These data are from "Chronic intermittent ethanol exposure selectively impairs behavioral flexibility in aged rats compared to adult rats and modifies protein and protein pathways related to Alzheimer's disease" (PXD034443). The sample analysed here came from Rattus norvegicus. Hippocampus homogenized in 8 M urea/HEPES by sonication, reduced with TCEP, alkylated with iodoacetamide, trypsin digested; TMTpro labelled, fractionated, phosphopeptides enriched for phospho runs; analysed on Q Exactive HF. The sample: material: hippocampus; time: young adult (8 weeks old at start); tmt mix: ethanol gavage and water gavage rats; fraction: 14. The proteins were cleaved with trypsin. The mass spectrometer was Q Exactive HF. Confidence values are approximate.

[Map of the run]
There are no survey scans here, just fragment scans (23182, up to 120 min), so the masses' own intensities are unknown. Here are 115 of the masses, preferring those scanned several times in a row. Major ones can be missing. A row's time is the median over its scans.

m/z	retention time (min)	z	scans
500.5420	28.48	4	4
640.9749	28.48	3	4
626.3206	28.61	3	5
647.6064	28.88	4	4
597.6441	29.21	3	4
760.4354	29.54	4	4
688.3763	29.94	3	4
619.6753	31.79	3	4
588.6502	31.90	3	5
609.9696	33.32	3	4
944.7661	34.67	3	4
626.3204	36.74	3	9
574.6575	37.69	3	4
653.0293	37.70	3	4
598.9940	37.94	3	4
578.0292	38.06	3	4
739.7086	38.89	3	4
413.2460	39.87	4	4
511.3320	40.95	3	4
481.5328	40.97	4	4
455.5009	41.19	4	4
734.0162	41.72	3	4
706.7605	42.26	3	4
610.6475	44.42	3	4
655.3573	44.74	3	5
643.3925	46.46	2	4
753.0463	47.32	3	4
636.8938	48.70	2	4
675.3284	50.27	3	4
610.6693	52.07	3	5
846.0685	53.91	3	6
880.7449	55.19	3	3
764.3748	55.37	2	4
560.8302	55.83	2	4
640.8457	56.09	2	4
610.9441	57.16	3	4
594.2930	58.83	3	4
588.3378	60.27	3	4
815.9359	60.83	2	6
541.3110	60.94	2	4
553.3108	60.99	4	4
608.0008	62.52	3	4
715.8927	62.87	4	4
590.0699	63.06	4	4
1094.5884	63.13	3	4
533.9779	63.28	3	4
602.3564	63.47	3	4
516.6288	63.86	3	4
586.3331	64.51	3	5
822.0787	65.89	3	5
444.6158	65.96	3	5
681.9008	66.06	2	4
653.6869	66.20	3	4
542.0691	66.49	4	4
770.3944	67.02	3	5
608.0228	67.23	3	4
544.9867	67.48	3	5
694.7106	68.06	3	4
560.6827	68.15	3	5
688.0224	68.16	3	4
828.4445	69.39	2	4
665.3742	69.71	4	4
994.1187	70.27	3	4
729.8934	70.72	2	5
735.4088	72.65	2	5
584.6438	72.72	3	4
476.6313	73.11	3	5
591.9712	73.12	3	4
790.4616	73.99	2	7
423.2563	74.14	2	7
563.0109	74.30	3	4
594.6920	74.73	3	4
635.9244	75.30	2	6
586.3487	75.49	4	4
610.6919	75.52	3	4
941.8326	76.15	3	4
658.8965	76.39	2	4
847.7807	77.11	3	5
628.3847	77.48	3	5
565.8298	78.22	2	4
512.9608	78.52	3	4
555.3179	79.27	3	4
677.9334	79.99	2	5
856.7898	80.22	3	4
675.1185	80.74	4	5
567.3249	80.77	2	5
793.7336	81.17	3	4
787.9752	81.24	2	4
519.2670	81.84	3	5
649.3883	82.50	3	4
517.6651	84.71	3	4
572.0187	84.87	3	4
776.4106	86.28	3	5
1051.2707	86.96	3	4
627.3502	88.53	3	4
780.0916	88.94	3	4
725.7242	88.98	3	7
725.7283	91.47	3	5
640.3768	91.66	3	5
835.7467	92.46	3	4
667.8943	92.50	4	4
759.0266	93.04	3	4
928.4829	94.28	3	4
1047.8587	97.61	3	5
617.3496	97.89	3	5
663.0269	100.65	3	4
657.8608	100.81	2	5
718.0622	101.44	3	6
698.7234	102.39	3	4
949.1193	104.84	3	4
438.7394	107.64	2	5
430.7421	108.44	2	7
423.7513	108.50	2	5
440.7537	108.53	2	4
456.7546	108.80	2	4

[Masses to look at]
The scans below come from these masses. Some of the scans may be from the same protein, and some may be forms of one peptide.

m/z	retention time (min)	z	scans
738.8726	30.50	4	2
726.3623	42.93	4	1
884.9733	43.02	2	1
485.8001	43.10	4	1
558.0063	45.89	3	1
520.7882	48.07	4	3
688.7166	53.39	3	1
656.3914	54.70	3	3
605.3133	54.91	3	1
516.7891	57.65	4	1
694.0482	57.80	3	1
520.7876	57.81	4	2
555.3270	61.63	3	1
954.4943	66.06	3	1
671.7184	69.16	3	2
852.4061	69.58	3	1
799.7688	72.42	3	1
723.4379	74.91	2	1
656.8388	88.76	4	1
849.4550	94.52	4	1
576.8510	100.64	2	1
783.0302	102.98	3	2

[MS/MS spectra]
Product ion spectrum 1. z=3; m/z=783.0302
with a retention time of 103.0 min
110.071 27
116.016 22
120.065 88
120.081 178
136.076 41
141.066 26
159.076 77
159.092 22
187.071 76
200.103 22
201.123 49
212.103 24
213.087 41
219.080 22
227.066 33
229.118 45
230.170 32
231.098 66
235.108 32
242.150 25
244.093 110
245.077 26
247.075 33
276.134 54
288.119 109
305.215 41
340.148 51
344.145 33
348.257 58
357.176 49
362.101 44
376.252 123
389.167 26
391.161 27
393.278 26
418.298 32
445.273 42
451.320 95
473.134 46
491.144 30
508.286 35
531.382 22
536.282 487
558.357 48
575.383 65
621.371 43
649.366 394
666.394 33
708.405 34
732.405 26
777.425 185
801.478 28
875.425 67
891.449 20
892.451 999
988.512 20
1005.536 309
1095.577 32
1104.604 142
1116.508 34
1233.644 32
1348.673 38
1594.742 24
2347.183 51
Hits: {"(+304.21)-AC(+57.02)LQDLVEDMDFQATGET": 0.99}
Marked peaks: 120.065 is y1, 376.252 is b1, 536.282 is b2, 649.366 is b3, 777.425 is b4, 892.451 is b5, 1005.536 is b6, 1104.604 is b7, 1233.644 is b8, 1348.673 is b9, 1594.742 is b11, 231.098 is y2-H2O, 288.119 is y3-H2O, 389.167 is y4-H2O, 875.425 is b5-NH3, 988.512 is b6-NH3, 348.257 is a1, 508.286 is a2, 621.371 is a3, 141.066 is internal-TG-H2O, 159.076 is internal-TG, 187.071 is internal-GE, 200.103 is internal-QA, 201.123 is internal-DL-CO, 219.080 is internal-DM-CO, 227.066 is internal-ED-H2O, 229.118 is internal-DL, 242.150 is internal-LQ, 244.093 is internal-QD, 245.077 is internal-ED, 247.075 is internal-DM, 276.134 is internal-FQ, 344.145 is internal-VED, 357.176 is internal-LQD, 362.101 is internal-DMD, 391.161 is internal-DFQ, 491.144 is internal-EDMD, 120.081 is F immonium, 305.215 is whole tag

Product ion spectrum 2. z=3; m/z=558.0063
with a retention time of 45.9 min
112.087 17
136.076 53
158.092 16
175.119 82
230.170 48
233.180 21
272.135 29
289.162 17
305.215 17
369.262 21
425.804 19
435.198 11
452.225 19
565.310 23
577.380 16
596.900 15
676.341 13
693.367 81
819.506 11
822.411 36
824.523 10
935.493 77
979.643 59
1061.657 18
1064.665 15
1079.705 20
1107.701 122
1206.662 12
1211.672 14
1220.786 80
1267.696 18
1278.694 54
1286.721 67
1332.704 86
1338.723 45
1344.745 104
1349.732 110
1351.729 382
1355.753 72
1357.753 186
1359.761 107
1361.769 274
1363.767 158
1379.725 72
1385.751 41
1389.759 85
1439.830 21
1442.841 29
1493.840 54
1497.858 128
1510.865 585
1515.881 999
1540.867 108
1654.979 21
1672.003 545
Hits: {"(+304.21)-K(+304.21)LEQLYNR": 0.90}
Marked peaks: 175.119 is y1, 289.162 is y2, 452.225 is y3, 565.310 is y4, 693.367 is y5, 822.411 is y6, 935.493 is y7, 369.262 is b1 2+, 425.804 is b2 2+, 979.643 is b3, 1107.701 is b4, 1220.786 is b5, 158.092 is y1-NH3, 272.135 is y2-NH3, 435.198 is y3-NH3, 676.341 is y5-NH3, 1079.705 is a4, 1672.003 is prec, 112.087 is R-NH3 immonium, 136.076 is Y immonium, 305.215 is whole tag

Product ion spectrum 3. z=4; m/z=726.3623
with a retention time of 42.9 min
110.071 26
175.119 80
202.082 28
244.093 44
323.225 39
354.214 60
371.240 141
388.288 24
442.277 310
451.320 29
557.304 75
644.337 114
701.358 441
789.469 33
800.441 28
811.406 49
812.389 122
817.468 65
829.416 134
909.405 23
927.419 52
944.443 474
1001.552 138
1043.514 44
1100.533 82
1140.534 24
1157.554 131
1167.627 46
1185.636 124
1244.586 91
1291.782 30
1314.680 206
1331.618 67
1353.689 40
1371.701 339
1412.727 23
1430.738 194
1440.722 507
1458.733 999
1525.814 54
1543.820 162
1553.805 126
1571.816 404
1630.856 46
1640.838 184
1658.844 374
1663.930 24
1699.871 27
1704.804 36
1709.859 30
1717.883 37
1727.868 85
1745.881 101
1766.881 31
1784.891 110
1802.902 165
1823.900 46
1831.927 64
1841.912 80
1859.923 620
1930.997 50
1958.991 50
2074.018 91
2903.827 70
Hits: {"(+304.21)-RQPMPSPSEGSLSSGGVDQGSDAPVR": 0.99}
Marked peaks: 175.119 is y1, 371.240 is y3, 442.277 is y4, 557.304 is y5, 644.337 is y6, 701.358 is y7, 829.416 is y8, 944.443 is y9, 1043.514 is y10, 1100.533 is y11, 1157.554 is y12, 1244.586 is y13, 1331.618 is y14, 817.468 is b4, 1001.552 is b6, 1185.636 is b8, 1314.680 is b9, 1371.701 is b10, 1458.733 is b11, 1571.816 is b12, 1658.844 is b13, 1745.881 is b14, 1802.902 is b15, 1859.923 is b16, 1958.991 is b17, 2074.018 is b18, 354.214 is y3-NH3, 811.406 is y8-H2O, 812.389 is y8-NH3, 927.419 is y9-NH3, 1140.534 is y12-NH3, 800.441 is b4-NH3, 1167.627 is b8-H2O, 1353.689 is b10-H2O, 1440.722 is b11-H2O, 1553.805 is b12-H2O, 1640.838 is b13-H2O, 1727.868 is b14-H2O, 1784.891 is b15-H2O, 1841.912 is b16-H2O, 789.469 is a4, 1430.738 is a11, 1543.820 is a12, 1630.856 is a13, 1717.883 is a14, 1831.927 is a16, 1930.997 is a17, 202.082 is internal-SGG, 244.093 is internal-DQ

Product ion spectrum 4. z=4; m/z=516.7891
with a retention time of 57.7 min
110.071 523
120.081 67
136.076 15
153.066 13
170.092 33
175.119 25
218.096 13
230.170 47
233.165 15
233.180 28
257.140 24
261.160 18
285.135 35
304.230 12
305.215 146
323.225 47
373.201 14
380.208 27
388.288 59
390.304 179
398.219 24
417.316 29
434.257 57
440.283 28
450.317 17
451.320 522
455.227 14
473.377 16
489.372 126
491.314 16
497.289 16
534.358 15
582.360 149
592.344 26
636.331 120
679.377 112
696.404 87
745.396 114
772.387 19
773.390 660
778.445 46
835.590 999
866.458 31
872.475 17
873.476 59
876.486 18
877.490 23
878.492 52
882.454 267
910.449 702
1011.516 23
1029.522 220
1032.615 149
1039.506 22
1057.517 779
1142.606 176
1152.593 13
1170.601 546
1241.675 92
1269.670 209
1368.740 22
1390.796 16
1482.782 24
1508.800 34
Hits: {"(+304.21)-EW(+15.99)HHFLVVNMK(+304.21)": 0.75}
Marked peaks: 451.320 is y1, 582.360 is y2, 696.404 is y3, 434.257 is b1, 636.331 is b2, 773.390 is b3, 910.449 is b4, 1057.517 is b5, 1170.601 is b6, 1269.670 is b7, 1368.740 is b8, 1482.782 is b9, 679.377 is y3-NH3, 778.445 is y4-NH3, 1039.506 is b5-H2O, 1152.593 is b6-H2O, 745.396 is a3, 882.454 is a4, 1029.522 is a5, 1142.606 is a6, 1241.675 is a7, 233.165 is internal-FL-CO, 257.140 is internal-HF-CO, 261.160 is internal-FL, 285.135 is internal-HF, 398.219 is internal-HFL, 497.289 is internal-HFLV, 110.071 is H immonium, 120.081 is F immonium, 305.215 is whole tag

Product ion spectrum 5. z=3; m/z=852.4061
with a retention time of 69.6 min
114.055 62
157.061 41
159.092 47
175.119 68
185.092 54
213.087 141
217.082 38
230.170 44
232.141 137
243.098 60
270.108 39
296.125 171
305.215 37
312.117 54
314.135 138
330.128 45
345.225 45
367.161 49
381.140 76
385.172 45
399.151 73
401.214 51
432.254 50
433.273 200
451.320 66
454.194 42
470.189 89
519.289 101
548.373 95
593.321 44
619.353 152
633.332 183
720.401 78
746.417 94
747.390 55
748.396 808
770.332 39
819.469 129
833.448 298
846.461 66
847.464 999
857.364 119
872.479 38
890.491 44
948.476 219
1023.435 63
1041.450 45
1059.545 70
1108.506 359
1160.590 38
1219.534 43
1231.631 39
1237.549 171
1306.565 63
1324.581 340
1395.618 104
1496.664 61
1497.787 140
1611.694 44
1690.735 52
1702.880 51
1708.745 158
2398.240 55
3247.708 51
Hits: {"(+304.21)-QWEVPDTASEC(+57.02)DSLNSSIGR": 0.99}
Marked peaks: 175.119 is y1, 232.141 is y2, 345.225 is y3, 432.254 is y4, 519.289 is y5, 633.332 is y6, 746.417 is y7, 833.448 is y8, 948.476 is y9, 1108.506 is y10, 1237.549 is y11, 1324.581 is y12, 1395.618 is y13, 1496.664 is y14, 1611.694 is y15, 1708.745 is y16, 433.273 is b1, 619.353 is b2, 748.396 is b3, 847.464 is b4, 1059.545 is b6, 1160.590 is b7, 1231.631 is b8, 1219.534 is y11-H2O, 1306.565 is y12-H2O, 1690.735 is y16-H2O, 720.401 is a3, 819.469 is a4, 185.092 is internal-PD-CO, 213.087 is internal-PD, 217.082 is internal-DT, 296.125 is internal-PDT-H2O, 314.135 is internal-PDT, 385.172 is internal-PDTA, 159.092 is W immonium, 305.215 is whole tag

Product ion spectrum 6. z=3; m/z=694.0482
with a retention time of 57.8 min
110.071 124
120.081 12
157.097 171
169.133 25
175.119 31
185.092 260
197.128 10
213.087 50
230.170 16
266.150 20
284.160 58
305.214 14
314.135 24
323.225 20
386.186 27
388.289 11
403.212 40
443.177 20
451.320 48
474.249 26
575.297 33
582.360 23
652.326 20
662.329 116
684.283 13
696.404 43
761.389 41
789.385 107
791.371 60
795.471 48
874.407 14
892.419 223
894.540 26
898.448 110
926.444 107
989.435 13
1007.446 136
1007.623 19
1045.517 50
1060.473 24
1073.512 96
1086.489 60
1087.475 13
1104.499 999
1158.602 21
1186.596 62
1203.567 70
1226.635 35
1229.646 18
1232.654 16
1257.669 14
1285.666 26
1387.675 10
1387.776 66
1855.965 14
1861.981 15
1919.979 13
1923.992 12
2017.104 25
Hits: {"(+304.21)-EW(+31.99)HHFLVVNMK(+304.21)": 0.85}
Marked peaks: 451.320 is y1, 582.360 is y2, 696.404 is y3, 795.471 is y4, 894.540 is y5, 1007.623 is y6, 652.326 is b2, 789.385 is b3, 926.444 is b4, 1073.512 is b5, 1186.596 is b6, 1285.666 is b7, 761.389 is a3, 898.448 is a4, 1045.517 is a5, 1158.602 is a6, 1257.669 is a7, 110.071 is H immonium, 120.081 is F immonium, 305.214 is whole tag

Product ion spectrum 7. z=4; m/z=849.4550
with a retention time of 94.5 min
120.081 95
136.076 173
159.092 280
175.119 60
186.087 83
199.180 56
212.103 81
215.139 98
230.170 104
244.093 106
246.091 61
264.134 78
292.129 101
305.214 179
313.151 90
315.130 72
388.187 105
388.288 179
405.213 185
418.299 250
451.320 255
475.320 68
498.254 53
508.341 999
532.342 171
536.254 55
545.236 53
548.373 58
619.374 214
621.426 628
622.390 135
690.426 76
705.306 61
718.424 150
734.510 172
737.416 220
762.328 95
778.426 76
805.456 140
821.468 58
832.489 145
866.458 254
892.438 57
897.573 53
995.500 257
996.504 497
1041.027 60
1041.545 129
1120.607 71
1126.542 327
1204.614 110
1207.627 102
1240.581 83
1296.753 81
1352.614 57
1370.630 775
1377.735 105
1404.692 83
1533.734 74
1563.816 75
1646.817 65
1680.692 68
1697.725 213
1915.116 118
Hits: {"QYLMWGLSSDLWGEK(+304.21)PNTSYIIGK(+304.21)": 0.90}
Marked peaks: 451.320 is y1, 508.341 is y2, 621.426 is y3, 734.510 is y4, 897.573 is y5, 1296.753 is y9, 1915.116 is y12, 292.129 is b2, 405.213 is b3, 536.254 is b4, 892.438 is b7, 388.187 is b3-NH3, 705.306 is b5-NH3, 762.328 is b6-NH3, 1041.027 is b15-H2O 2+, 264.134 is a2, 313.151 is internal-PNT, 619.374 is internal-GEK(+304.21), 805.456 is internal-WGEK(+304.21), 136.076 is Y immonium, 159.092 is W immonium, 305.214 is whole tag

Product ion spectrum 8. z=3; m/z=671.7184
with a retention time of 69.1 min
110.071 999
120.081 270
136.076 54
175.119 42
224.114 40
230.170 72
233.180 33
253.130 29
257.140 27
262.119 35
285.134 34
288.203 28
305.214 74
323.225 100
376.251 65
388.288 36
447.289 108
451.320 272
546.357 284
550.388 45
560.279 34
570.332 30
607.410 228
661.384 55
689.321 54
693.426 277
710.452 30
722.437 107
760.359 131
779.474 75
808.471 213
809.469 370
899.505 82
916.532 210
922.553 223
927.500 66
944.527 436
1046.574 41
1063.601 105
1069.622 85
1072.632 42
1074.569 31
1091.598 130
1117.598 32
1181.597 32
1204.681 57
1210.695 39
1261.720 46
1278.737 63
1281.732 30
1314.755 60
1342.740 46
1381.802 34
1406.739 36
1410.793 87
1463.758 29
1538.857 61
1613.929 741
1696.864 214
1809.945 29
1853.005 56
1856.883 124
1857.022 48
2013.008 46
Hits: {"(+304.21)-AAVFNHFISDGVK(+304.21)": 0.99}
Marked peaks: 451.320 is y1, 550.388 is y2, 607.410 is y3, 722.437 is y4, 809.469 is y5, 922.553 is y6, 1069.622 is y7, 376.251 is b1, 447.289 is b2, 546.357 is b3, 693.426 is b4, 944.527 is b6, 1091.598 is b7, 1204.681 is b8, 1406.739 is b10, 1463.758 is b11, 927.500 is b6-NH3, 1074.569 is b7-NH3, 916.532 is a6, 1063.601 is a7, 257.140 is internal-HF-CO, 262.119 is internal-FN, 285.134 is internal-HF, 110.071 is H immonium, 120.081 is F immonium, 305.214 is whole tag

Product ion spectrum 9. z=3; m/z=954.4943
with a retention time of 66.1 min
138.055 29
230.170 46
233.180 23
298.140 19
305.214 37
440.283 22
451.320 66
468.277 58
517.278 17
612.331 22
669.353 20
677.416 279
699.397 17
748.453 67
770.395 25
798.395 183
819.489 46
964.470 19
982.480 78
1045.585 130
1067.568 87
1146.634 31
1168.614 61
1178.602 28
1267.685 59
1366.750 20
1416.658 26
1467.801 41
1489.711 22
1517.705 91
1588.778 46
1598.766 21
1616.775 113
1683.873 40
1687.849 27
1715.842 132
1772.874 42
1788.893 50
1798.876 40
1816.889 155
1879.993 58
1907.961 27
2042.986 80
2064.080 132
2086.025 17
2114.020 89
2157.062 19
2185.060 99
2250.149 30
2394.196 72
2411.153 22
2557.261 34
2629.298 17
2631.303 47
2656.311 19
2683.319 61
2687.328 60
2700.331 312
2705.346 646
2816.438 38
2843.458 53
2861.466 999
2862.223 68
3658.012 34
Hits: {"(+304.21)-YGSGEPSPVSETVVTPEAAPEK(+304.21), carrying a sodium ion in place of a proton (+21.982 Da) at an undetermined site": 0.90}
Marked peaks: 451.320 is y1, 677.416 is y3, 748.453 is y4, 819.489 is y5, 1045.585 is y7, 1146.634 is y8, 1683.873 is y13, 1879.993 is y15, 2064.080 is y17, 2250.149 is y19, 2394.196 is y21, 468.277 is b1, 612.331 is b3, 669.353 is b4, 798.395 is b5, 982.480 is b7, 1178.602 is b9, 1416.658 is b11, 1517.705 is b12, 1616.775 is b13, 1715.842 is b14, 1816.889 is b15, 2042.986 is b17, 2114.020 is b18, 2185.060 is b19, 2411.153 is b21, 964.470 is b7-H2O, 1598.766 is b13-H2O, 1798.876 is b15-H2O, 440.283 is a1, 770.395 is a5, 1489.711 is a12, 1588.778 is a13, 1687.849 is a14, 1788.893 is a15, 2086.025 is a18, 2157.062 is a19, 2861.466 is prec, 298.140 is internal-PEA, 305.214 is whole tag

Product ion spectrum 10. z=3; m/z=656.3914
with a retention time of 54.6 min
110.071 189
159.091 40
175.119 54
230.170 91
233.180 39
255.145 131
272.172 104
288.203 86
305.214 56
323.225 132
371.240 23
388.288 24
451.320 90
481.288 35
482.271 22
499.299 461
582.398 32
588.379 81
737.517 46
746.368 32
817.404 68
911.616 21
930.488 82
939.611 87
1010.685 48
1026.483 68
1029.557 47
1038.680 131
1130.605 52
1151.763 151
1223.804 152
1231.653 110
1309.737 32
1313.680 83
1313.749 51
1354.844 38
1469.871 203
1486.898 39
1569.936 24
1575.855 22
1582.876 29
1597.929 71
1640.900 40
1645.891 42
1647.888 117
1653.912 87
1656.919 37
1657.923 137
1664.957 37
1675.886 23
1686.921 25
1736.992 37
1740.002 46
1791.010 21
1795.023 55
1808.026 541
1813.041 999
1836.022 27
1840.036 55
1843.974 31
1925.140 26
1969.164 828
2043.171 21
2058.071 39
Hits: {"(+304.21)-K(+304.21)TTVLAMDQVPR": 0.99}
Marked peaks: 175.119 is y1, 272.172 is y2, 371.240 is y3, 499.299 is y4, 737.517 is b1, 939.611 is b3, 1038.680 is b4, 1151.763 is b5, 255.145 is y2-NH3, 481.288 is y4-H2O, 482.271 is y4-NH3, 911.616 is a3, 1010.685 is a4, 305.214 is whole tag

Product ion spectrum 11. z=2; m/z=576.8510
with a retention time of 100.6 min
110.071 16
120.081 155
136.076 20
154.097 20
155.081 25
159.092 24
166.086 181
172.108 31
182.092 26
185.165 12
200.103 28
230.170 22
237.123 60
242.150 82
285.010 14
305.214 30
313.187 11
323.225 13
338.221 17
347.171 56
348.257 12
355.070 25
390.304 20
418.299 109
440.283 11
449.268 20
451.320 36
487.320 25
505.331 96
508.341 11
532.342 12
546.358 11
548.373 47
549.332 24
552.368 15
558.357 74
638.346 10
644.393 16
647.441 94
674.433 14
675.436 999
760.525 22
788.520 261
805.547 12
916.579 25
Hits: {"(+304.21)-LSAVIQAF": 0.99}
Marked peaks: 166.086 is y1, 237.123 is y2, 418.299 is b1, 505.331 is b2, 675.436 is b4, 788.520 is b5, 916.579 is b6, 347.171 is y3-H2O, 487.320 is b2-H2O, 558.357 is b3-H2O, 390.304 is a1, 548.373 is a3, 647.441 is a4, 760.525 is a5, 172.108 is internal-QA-CO, 200.103 is internal-QA, 242.150 is internal-IQ, 313.187 is internal-IQA, 120.081 is F immonium, 305.214 is whole tag

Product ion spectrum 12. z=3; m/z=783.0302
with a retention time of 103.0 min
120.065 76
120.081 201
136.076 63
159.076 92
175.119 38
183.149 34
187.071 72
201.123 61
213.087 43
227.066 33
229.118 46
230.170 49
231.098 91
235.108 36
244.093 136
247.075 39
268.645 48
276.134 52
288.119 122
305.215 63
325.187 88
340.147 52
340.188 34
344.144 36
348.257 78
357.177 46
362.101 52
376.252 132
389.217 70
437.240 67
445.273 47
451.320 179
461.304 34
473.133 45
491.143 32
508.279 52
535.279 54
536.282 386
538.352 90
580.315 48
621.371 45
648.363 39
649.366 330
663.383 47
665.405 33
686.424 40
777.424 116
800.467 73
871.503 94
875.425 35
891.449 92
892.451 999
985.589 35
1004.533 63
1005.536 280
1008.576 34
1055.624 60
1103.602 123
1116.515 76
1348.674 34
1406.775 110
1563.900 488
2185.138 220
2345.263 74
Same precursor as scan 1 and at about the same time. Shared peaks include that scan's b1, b2, b3, b4, b5, b6, b9 and y1.
Hits: {"(+304.21)-AC(+57.02)LQDLVEDMDFQATGET": 0.90}
Marked peaks: 120.065 is y1, 376.252 is b1, 536.282 is b2, 649.366 is b3, 777.424 is b4, 892.451 is b5, 1005.536 is b6, 1348.674 is b9, 231.098 is y2-H2O, 288.119 is y3-H2O, 875.425 is b5-NH3, 348.257 is a1, 621.371 is a3, 159.076 is internal-TG, 187.071 is internal-GE, 201.123 is internal-DL-CO, 229.118 is internal-DL, 244.093 is internal-QD, 247.075 is internal-DM, 276.134 is internal-FQ, 344.144 is internal-VED, 357.177 is internal-LQD, 362.101 is internal-DMD, 491.143 is internal-EDMD, 120.081 is F immonium, 305.215 is whole tag

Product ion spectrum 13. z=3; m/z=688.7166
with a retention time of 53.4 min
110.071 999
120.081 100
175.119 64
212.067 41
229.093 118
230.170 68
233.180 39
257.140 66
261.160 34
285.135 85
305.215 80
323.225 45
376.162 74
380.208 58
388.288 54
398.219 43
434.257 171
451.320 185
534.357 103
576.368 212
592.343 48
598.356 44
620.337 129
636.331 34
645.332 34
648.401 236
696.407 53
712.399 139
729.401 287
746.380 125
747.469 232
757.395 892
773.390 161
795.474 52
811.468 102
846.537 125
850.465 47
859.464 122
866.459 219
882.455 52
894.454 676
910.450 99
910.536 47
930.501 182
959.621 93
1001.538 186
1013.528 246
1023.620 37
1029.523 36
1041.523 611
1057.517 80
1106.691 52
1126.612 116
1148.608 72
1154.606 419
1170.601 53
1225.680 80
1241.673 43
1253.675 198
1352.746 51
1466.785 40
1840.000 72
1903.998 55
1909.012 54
Hits: {"(+304.21)-EWHHFLVVNM(+15.99)K(+304.21)": 0.99}
Marked peaks: 451.320 is y1, 598.356 is y2, 712.399 is y3, 811.468 is y4, 910.536 is y5, 1023.620 is y6, 434.257 is b1, 620.337 is b2, 757.395 is b3, 894.454 is b4, 1041.523 is b5, 1154.606 is b6, 1253.675 is b7, 1352.746 is b8, 1466.785 is b9, 534.357 is y2-CH4SO, 648.401 is y3-CH4SO, 747.469 is y4-CH4SO, 846.537 is y5-CH4SO, 959.621 is y6-CH4SO, 1106.691 is y7-CH4SO, 592.343 is a2, 729.401 is a3, 866.459 is a4, 1013.528 is a5, 1126.612 is a6, 1225.680 is a7, 257.140 is internal-HF-CO, 261.160 is internal-FL, 285.135 is internal-HF, 398.219 is internal-HFL, 110.071 is H immonium, 120.081 is F immonium, 305.215 is whole tag

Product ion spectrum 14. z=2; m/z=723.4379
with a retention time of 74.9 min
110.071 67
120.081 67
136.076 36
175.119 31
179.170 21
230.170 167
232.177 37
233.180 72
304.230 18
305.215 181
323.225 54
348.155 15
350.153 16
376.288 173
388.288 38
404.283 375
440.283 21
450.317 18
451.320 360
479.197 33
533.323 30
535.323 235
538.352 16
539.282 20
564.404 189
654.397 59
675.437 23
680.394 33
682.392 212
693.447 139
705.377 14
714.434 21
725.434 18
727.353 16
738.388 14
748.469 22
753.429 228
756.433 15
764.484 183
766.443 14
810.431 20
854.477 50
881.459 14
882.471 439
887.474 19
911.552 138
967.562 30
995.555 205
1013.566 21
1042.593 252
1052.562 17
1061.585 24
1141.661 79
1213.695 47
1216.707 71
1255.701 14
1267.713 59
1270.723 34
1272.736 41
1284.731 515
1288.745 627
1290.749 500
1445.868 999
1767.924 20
Hits: {"(+304.21)-VMFAEIK(+304.21)": 0.99}
Marked peaks: 451.320 is y1, 564.404 is y2, 693.447 is y3, 764.484 is y4, 911.552 is y5, 1042.593 is y6, 404.283 is b1, 535.323 is b2, 682.392 is b3, 753.429 is b4, 882.471 is b5, 995.555 is b6, 675.437 is y3-H2O, 376.288 is a1, 654.397 is a3, 725.434 is a4, 854.477 is a5, 967.562 is a6, 714.434 is prec-H2O 2+, 1445.868 is prec, 348.155 is internal-FAE, 350.153 is internal-MFA, 479.197 is internal-MFAE, 120.081 is F immonium, 305.215 is whole tag

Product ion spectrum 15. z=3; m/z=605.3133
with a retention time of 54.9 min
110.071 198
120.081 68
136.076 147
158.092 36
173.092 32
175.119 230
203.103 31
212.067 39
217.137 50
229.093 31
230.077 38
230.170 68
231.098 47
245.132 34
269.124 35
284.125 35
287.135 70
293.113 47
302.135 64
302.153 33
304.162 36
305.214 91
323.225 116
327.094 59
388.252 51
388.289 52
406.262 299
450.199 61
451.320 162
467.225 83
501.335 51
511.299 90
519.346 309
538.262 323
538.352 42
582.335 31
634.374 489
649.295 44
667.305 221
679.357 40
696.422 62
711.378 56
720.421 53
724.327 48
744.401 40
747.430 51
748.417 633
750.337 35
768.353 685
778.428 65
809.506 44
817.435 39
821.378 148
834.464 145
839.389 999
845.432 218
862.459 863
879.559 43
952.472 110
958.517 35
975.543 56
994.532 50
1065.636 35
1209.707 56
Hits: {"(+304.21)-TLDNNLATEAYER": 0.99}
Marked peaks: 175.119 is y1, 304.162 is y2, 467.225 is y3, 538.262 is y4, 667.305 is y5, 768.353 is y6, 839.389 is y7, 952.472 is y8, 406.262 is b1, 519.346 is b2, 634.374 is b3, 748.417 is b4, 862.459 is b5, 975.543 is b6, 158.092 is y1-NH3, 287.135 is y2-NH3, 450.199 is y3-NH3, 649.295 is y5-H2O, 750.337 is y6-H2O, 821.378 is y7-H2O, 501.335 is b2-H2O, 845.432 is b5-NH3, 958.517 is b6-NH3, 720.421 is a4, 834.464 is a5, 173.092 is internal-AT, 203.103 is internal-TE-CO, 229.093 is internal-NN, 230.077 is internal-DN, 231.098 is internal-TE, 284.125 is internal-ATE-H2O, 293.113 is internal-YE, 302.135 is internal-ATE, 136.076 is Y immonium, 305.214 is whole tag

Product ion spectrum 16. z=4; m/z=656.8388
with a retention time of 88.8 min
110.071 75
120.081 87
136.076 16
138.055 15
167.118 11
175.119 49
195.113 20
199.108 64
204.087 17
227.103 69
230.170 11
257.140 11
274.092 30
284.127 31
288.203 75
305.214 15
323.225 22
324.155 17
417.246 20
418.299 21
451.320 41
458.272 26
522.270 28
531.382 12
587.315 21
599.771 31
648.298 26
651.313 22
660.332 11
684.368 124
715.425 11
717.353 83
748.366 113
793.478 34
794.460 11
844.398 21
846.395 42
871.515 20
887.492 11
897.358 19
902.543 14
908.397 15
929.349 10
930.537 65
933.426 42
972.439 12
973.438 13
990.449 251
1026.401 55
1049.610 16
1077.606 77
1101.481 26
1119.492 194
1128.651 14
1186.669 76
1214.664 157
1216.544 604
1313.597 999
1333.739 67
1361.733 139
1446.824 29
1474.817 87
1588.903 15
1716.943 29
Hits: {"(+304.21)-IIFDHFHFLLEC(+57.02)PELM(+15.99)SR": 0.99}
Marked peaks: 175.119 is y1, 522.270 is y4, 651.313 is y5, 748.366 is y6, 908.397 is y7, 418.299 is b1, 531.382 is b2, 793.478 is b4, 930.537 is b5, 1077.606 is b6, 1214.664 is b7, 1361.733 is b8, 1474.817 is b9, 794.460 is b10 2+, 1716.943 is b11, 458.272 is y4-CH4SO, 587.315 is y5-CH4SO, 684.368 is y6-CH4SO, 844.398 is y7-CH4SO, 973.438 is y8-CH4SO, 902.543 is a5, 1049.610 is a6, 1186.669 is a7, 1333.739 is a8, 1446.824 is a9, 110.071 is H immonium, 120.081 is F immonium, 305.214 is whole tag

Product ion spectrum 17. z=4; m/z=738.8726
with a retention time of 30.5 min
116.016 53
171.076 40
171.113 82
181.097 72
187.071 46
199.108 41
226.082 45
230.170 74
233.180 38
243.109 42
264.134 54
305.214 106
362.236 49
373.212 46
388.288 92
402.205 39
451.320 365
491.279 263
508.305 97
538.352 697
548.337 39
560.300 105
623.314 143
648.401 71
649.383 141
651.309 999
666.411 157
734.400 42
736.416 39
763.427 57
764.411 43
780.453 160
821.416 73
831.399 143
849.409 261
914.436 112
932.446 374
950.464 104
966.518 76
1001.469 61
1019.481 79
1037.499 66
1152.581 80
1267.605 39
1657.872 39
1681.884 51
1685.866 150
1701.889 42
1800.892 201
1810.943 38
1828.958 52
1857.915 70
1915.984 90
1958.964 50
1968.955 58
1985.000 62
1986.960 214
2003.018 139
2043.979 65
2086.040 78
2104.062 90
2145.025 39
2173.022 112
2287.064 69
Hits: {"(+304.21)-GEC(+57.02)PTTSSEK(+304.21)DGEGENQSK(+304.21)": 0.99}
Marked peaks: 451.320 is y1, 538.352 is y2, 666.411 is y3, 780.453 is y4, 966.518 is y6, 1152.581 is y8, 1267.605 is y9, 1828.958 is y11, 1915.984 is y12, 2003.018 is y13, 2104.062 is y14, 362.236 is b1, 491.279 is b2, 651.309 is b3, 849.409 is b5, 950.464 is b6, 1037.499 is b7, 1685.866 is b10, 1800.892 is b11, 1857.915 is b12, 1986.960 is b13, 2043.979 is b14, 2173.022 is b15, 2287.064 is b16, 648.401 is y3-H2O, 649.383 is y3-NH3, 763.427 is y4-NH3, 1810.943 is y11-H2O, 1985.000 is y13-H2O, 2086.040 is y14-H2O, 831.399 is b5-H2O, 932.446 is b6-H2O, 1019.481 is b7-H2O, 1968.955 is b13-H2O, 623.314 is a3, 821.416 is a5, 1657.872 is a10, 1958.964 is a13, 2145.025 is a15, 171.113 is internal-PT-CO, 181.097 is internal-PT-H2O, 187.071 is internal-GE, 199.108 is internal-PT, 243.109 is internal-NQ, 548.337 is internal-K(+304.21)D, 734.400 is internal-EK(+304.21)DG, 736.416 is internal-SSEK(+304.21), 764.411 is internal-SEK(+304.21)D, 305.214 is whole tag

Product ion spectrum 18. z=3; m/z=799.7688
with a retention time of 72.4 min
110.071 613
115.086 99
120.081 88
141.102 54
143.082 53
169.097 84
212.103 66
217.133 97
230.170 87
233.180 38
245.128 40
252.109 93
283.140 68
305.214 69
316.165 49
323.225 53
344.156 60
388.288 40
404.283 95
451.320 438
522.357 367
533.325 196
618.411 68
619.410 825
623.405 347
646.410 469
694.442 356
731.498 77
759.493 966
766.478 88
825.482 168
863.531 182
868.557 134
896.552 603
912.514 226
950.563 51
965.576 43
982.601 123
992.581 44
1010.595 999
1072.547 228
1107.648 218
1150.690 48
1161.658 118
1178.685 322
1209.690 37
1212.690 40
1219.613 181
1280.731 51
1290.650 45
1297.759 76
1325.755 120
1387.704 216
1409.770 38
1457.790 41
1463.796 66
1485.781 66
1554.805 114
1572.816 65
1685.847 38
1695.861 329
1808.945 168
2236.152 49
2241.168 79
Hits: {"(+304.21)-VELLHNPAFC(+57.02)SMATAK(+304.21)": 0.99}
Marked peaks: 451.320 is y1, 522.357 is y2, 623.405 is y3, 694.442 is y4, 825.482 is y5, 912.514 is y6, 1072.547 is y7, 1219.613 is y8, 1290.650 is y9, 1387.704 is y10, 404.283 is b1, 533.325 is b2, 646.410 is b3, 759.493 is b4, 896.552 is b5, 1010.595 is b6, 1107.648 is b7, 1178.685 is b8, 1325.755 is b9, 1485.781 is b10, 1572.816 is b11, 992.581 is b6-H2O, 1161.658 is b8-NH3, 1554.805 is b11-H2O, 1685.847 is b12-H2O, 618.411 is a3, 731.498 is a4, 868.557 is a5, 982.601 is a6, 1150.690 is a8, 1297.759 is a9, 1457.790 is a10, 141.102 is internal-PA-CO, 169.097 is internal-PA, 212.103 is internal-NP, 252.109 is internal-HN, 283.140 is internal-NPA, 316.165 is internal-PAF, 110.071 is H immonium, 120.081 is F immonium, 305.214 is whole tag

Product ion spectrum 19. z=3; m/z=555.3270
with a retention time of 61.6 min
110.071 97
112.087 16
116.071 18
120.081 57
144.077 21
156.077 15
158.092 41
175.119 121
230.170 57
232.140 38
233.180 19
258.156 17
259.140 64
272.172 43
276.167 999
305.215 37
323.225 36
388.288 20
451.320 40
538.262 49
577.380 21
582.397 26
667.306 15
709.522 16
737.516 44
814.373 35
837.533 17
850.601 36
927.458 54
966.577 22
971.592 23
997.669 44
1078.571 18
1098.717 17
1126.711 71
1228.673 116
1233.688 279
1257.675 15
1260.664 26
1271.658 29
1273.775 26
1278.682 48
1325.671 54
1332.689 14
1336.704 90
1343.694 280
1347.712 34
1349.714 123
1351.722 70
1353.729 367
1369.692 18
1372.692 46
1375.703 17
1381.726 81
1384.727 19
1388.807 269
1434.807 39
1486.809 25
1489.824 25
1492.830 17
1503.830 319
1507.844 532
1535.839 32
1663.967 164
Hits: {"(+304.21)-K(+304.21)LFEFDTR": 0.99}
Marked peaks: 175.119 is y1, 276.167 is y2, 538.262 is y4, 667.306 is y5, 814.373 is y6, 927.458 is y7, 737.516 is b1, 850.601 is b2, 997.669 is b3, 1126.711 is b4, 1273.775 is b5, 1388.807 is b6, 158.092 is y1-NH3, 258.156 is y2-H2O, 259.140 is y2-NH3, 709.522 is a1, 1098.717 is a4, 1663.967 is prec, 112.087 is R-NH3 immonium, 120.081 is F immonium, 305.215 is whole tag

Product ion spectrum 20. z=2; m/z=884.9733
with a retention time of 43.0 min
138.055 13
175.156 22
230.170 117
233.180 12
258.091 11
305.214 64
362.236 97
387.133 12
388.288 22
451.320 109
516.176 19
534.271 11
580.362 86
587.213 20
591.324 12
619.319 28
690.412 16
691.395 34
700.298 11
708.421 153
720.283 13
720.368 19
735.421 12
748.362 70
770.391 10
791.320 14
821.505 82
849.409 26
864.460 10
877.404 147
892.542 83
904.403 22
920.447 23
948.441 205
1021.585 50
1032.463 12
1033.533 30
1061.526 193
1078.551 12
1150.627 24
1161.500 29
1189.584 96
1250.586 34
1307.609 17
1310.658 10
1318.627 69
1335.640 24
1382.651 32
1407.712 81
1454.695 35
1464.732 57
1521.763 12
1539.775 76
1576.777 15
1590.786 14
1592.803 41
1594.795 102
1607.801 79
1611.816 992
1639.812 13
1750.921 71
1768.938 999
Hits: {"(+304.21)-GPC(+57.02)EEAIQEK(+304.21)": 0.99}
Marked peaks: 451.320 is y1, 580.362 is y2, 708.421 is y3, 821.505 is y4, 892.542 is y5, 1021.585 is y6, 1150.627 is y7, 1310.658 is y8, 1407.712 is y9, 362.236 is b1, 619.319 is b3, 748.362 is b4, 877.404 is b5, 948.441 is b6, 1061.526 is b7, 1189.584 is b8, 1318.627 is b9, 690.412 is y3-H2O, 691.395 is y3-NH3, 591.324 is a3, 720.368 is a4, 849.409 is a5, 920.447 is a6, 1033.533 is a7, 1768.938 is prec, 387.133 is internal-PC(+57.02)E, 516.176 is internal-PC(+57.02)EE, 587.213 is internal-PC(+57.02)EEA, 700.298 is internal-PC(+57.02)EEAI, 305.214 is whole tag

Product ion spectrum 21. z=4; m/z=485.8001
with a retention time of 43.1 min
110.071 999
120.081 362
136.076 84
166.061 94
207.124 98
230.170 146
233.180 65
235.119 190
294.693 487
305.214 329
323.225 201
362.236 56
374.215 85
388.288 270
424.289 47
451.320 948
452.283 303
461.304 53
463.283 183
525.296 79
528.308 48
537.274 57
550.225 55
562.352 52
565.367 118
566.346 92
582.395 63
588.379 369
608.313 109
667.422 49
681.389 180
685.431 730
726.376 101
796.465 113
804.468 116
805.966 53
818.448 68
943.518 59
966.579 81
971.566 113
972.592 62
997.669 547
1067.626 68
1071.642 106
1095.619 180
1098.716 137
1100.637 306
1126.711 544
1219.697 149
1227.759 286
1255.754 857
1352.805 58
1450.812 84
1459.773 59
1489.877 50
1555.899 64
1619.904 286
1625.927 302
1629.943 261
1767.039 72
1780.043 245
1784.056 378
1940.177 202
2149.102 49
Hits: {"(+304.21)-FLK(+304.21)EEPHK(+304.21)": 0.99}
Marked peaks: 451.320 is y1, 588.379 is y2, 294.693 is y2 2+, 685.431 is y3, 943.518 is y5, 452.283 is b1, 565.367 is b2, 997.669 is b3, 1126.711 is b4, 1255.754 is b5, 1352.805 is b6, 1489.877 is b7, 667.422 is y3-H2O, 796.465 is y4-H2O, 424.289 is a1, 1098.716 is a4, 1227.759 is a5, 1940.177 is prec, 207.124 is internal-PH-CO, 235.119 is internal-PH, 562.352 is internal-K(+304.21)E, 110.071 is H immonium, 120.081 is F immonium, 305.214 is whole tag

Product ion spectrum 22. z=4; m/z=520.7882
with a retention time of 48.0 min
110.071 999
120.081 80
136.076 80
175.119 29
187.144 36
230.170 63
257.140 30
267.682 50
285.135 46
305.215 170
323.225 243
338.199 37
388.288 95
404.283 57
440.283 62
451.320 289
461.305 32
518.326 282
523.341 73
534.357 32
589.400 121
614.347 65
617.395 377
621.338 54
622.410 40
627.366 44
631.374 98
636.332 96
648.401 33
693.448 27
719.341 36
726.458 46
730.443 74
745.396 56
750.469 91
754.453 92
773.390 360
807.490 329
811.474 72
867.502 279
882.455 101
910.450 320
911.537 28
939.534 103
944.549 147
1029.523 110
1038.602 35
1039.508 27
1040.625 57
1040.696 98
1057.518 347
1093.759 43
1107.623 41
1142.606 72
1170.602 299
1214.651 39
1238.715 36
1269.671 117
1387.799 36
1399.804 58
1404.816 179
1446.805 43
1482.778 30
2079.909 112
Compared with scan 13, this peptide measures about 16.00 Da heavier. The peaks in common include scan 13's y1 and y4. Shifted by that mass: scan 13's b2 to 636.332, b3 to 773.390, b4 to 910.450, b5 to 1057.518, b6 to 1170.602.
Hits: {"(+304.21)-EW(+15.99)HHFLVVNM(+15.99)K(+304.21)": 0.75}
Marked peaks: 451.320 is y1, 811.474 is y4, 636.332 is b2, 773.390 is b3, 910.450 is b4, 1057.518 is b5, 1170.602 is b6, 1269.671 is b7, 1482.778 is b9, 534.357 is y2-CH4SO, 648.401 is y3-CH4SO, 1039.508 is b5-H2O, 745.396 is a3, 882.455 is a4, 1029.523 is a5, 1142.606 is a6, 257.140 is internal-HF-CO, 285.135 is internal-HF, 110.071 is H immonium, 120.081 is F immonium, 305.215 is whole tag

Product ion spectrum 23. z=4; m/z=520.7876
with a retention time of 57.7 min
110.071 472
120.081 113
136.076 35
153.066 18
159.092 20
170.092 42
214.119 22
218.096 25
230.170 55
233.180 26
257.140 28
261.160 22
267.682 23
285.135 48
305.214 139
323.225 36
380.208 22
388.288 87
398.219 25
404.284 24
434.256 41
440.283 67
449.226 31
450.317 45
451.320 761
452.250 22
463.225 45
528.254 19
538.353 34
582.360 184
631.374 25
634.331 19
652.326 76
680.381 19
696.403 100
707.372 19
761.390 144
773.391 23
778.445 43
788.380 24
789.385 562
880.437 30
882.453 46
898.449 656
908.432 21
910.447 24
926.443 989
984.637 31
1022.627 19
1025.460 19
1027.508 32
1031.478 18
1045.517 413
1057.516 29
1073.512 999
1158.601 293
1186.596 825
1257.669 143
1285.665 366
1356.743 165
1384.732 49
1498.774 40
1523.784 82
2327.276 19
The same neutral mass as scan 6, in a different charge state and at about the same time. Recurring here: that scan's b3, b4, b5, b6, b7, y1, y2 and y3.
Hits: {"(+304.21)-EW(+31.99)HHFLVVNMK(+304.21)": 0.90}
Marked peaks: 451.320 is y1, 582.360 is y2, 696.403 is y3, 434.256 is b1, 652.326 is b2, 789.385 is b3, 926.443 is b4, 1073.512 is b5, 1186.596 is b6, 1285.665 is b7, 1384.732 is b8, 1498.774 is b9, 778.445 is y4-NH3, 908.432 is b4-H2O, 528.254 is b5-H2O 2+, 634.331 is b7-H2O 2+, 761.390 is a3, 898.449 is a4, 1045.517 is a5, 1158.601 is a6, 1257.669 is a7, 1356.743 is a8, 214.119 is internal-VN, 257.140 is internal-HF-CO, 261.160 is internal-FL, 285.135 is internal-HF, 398.219 is internal-HFL, 110.071 is H immonium, 120.081 is F immonium, 159.092 is W immonium, 305.214 is whole tag

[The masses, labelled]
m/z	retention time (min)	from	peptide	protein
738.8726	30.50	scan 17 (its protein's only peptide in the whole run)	(+304.21)-GEC(+57.02)PTTSSEK(+304.21)DGEGENQSK(+304.21)	Ogfrl1 (rests on one peptide)
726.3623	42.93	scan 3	(+304.21)-RQPMPSPSEGSLSSGGVDQGSDAPVR	Cdc42bpa
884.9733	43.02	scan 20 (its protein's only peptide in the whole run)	(+304.21)-GPC(+57.02)EEAIQEK(+304.21)	Clic6 (rests on one peptide)
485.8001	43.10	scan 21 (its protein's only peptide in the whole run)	(+304.21)-FLK(+304.21)EEPHK(+304.21)	Etl4 (rests on one peptide)
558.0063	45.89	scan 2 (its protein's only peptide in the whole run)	(+304.21)-K(+304.21)LEQLYNR	Dcun1d1 (rests on one peptide)
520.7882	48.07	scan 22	(+304.21)-EW(+15.99)HHFLVVNM(+15.99)K(+304.21) (uncertain)	Pebp1, if the peptide is right
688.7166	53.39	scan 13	(+304.21)-EWHHFLVVNM(+15.99)K(+304.21)	Pebp1
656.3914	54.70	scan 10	(+304.21)-K(+304.21)TTVLAMDQVPR	Nnt
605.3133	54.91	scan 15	(+304.21)-TLDNNLATEAYER	Cdc42bpa
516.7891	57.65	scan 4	(+304.21)-EW(+15.99)HHFLVVNMK(+304.21) (uncertain)	Pebp1, if the peptide is right
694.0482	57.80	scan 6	(+304.21)-EW(+31.99)HHFLVVNMK(+304.21)	Pebp1
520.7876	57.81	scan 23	(+304.21)-EW(+31.99)HHFLVVNMK(+304.21)	Pebp1
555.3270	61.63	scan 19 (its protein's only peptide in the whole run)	(+304.21)-K(+304.21)LFEFDTR	Wdr45 (rests on one peptide)
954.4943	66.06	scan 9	(+304.21)-YGSGEPSPVSETVVTPEAAPEK(+304.21) with a sodium ion in place of a proton (+21.982 Da); the site is not settled	L1cam
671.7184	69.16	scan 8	(+304.21)-AAVFNHFISDGVK(+304.21)	C3
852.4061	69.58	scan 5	(+304.21)-QWEVPDTASEC(+57.02)DSLNSSIGR	Stim2
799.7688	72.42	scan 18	(+304.21)-VELLHNPAFC(+57.02)SMATAK(+304.21)	C3
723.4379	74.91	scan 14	(+304.21)-VMFAEIK(+304.21)	Myef2
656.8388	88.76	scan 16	(+304.21)-IIFDHFHFLLEC(+57.02)PELM(+15.99)SR	Hace1
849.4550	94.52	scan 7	QYLMWGLSSDLWGEK(+304.21)PNTSYIIGK(+304.21)	C3
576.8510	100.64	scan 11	(+304.21)-LSAVIQAF	Hace1
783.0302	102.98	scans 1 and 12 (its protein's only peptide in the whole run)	(+304.21)-AC(+57.02)LQDLVEDMDFQATGET	Irf3 (rests on one peptide)

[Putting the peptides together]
- Scans 3 and 15: 2 peptides of Serine/threonine-protein kinase MRCK alpha (Cdc42bpa, O54874). These scans cover residues 434-446 and 1659-1684 of its 1732 residues.
- Scans 7, 8 and 18: 3 peptides of Complement C3 (C3, P01026). These scans cover residues 864-879, 914-926 and 1601-1624 of its 1663 residues.
- Scans 11 and 16: 2 peptides of E3 ubiquitin-protein ligase HACE1 (Hace1, D3ZBM7). These scans cover residues 452-459 and 497-514 of its 909 residues.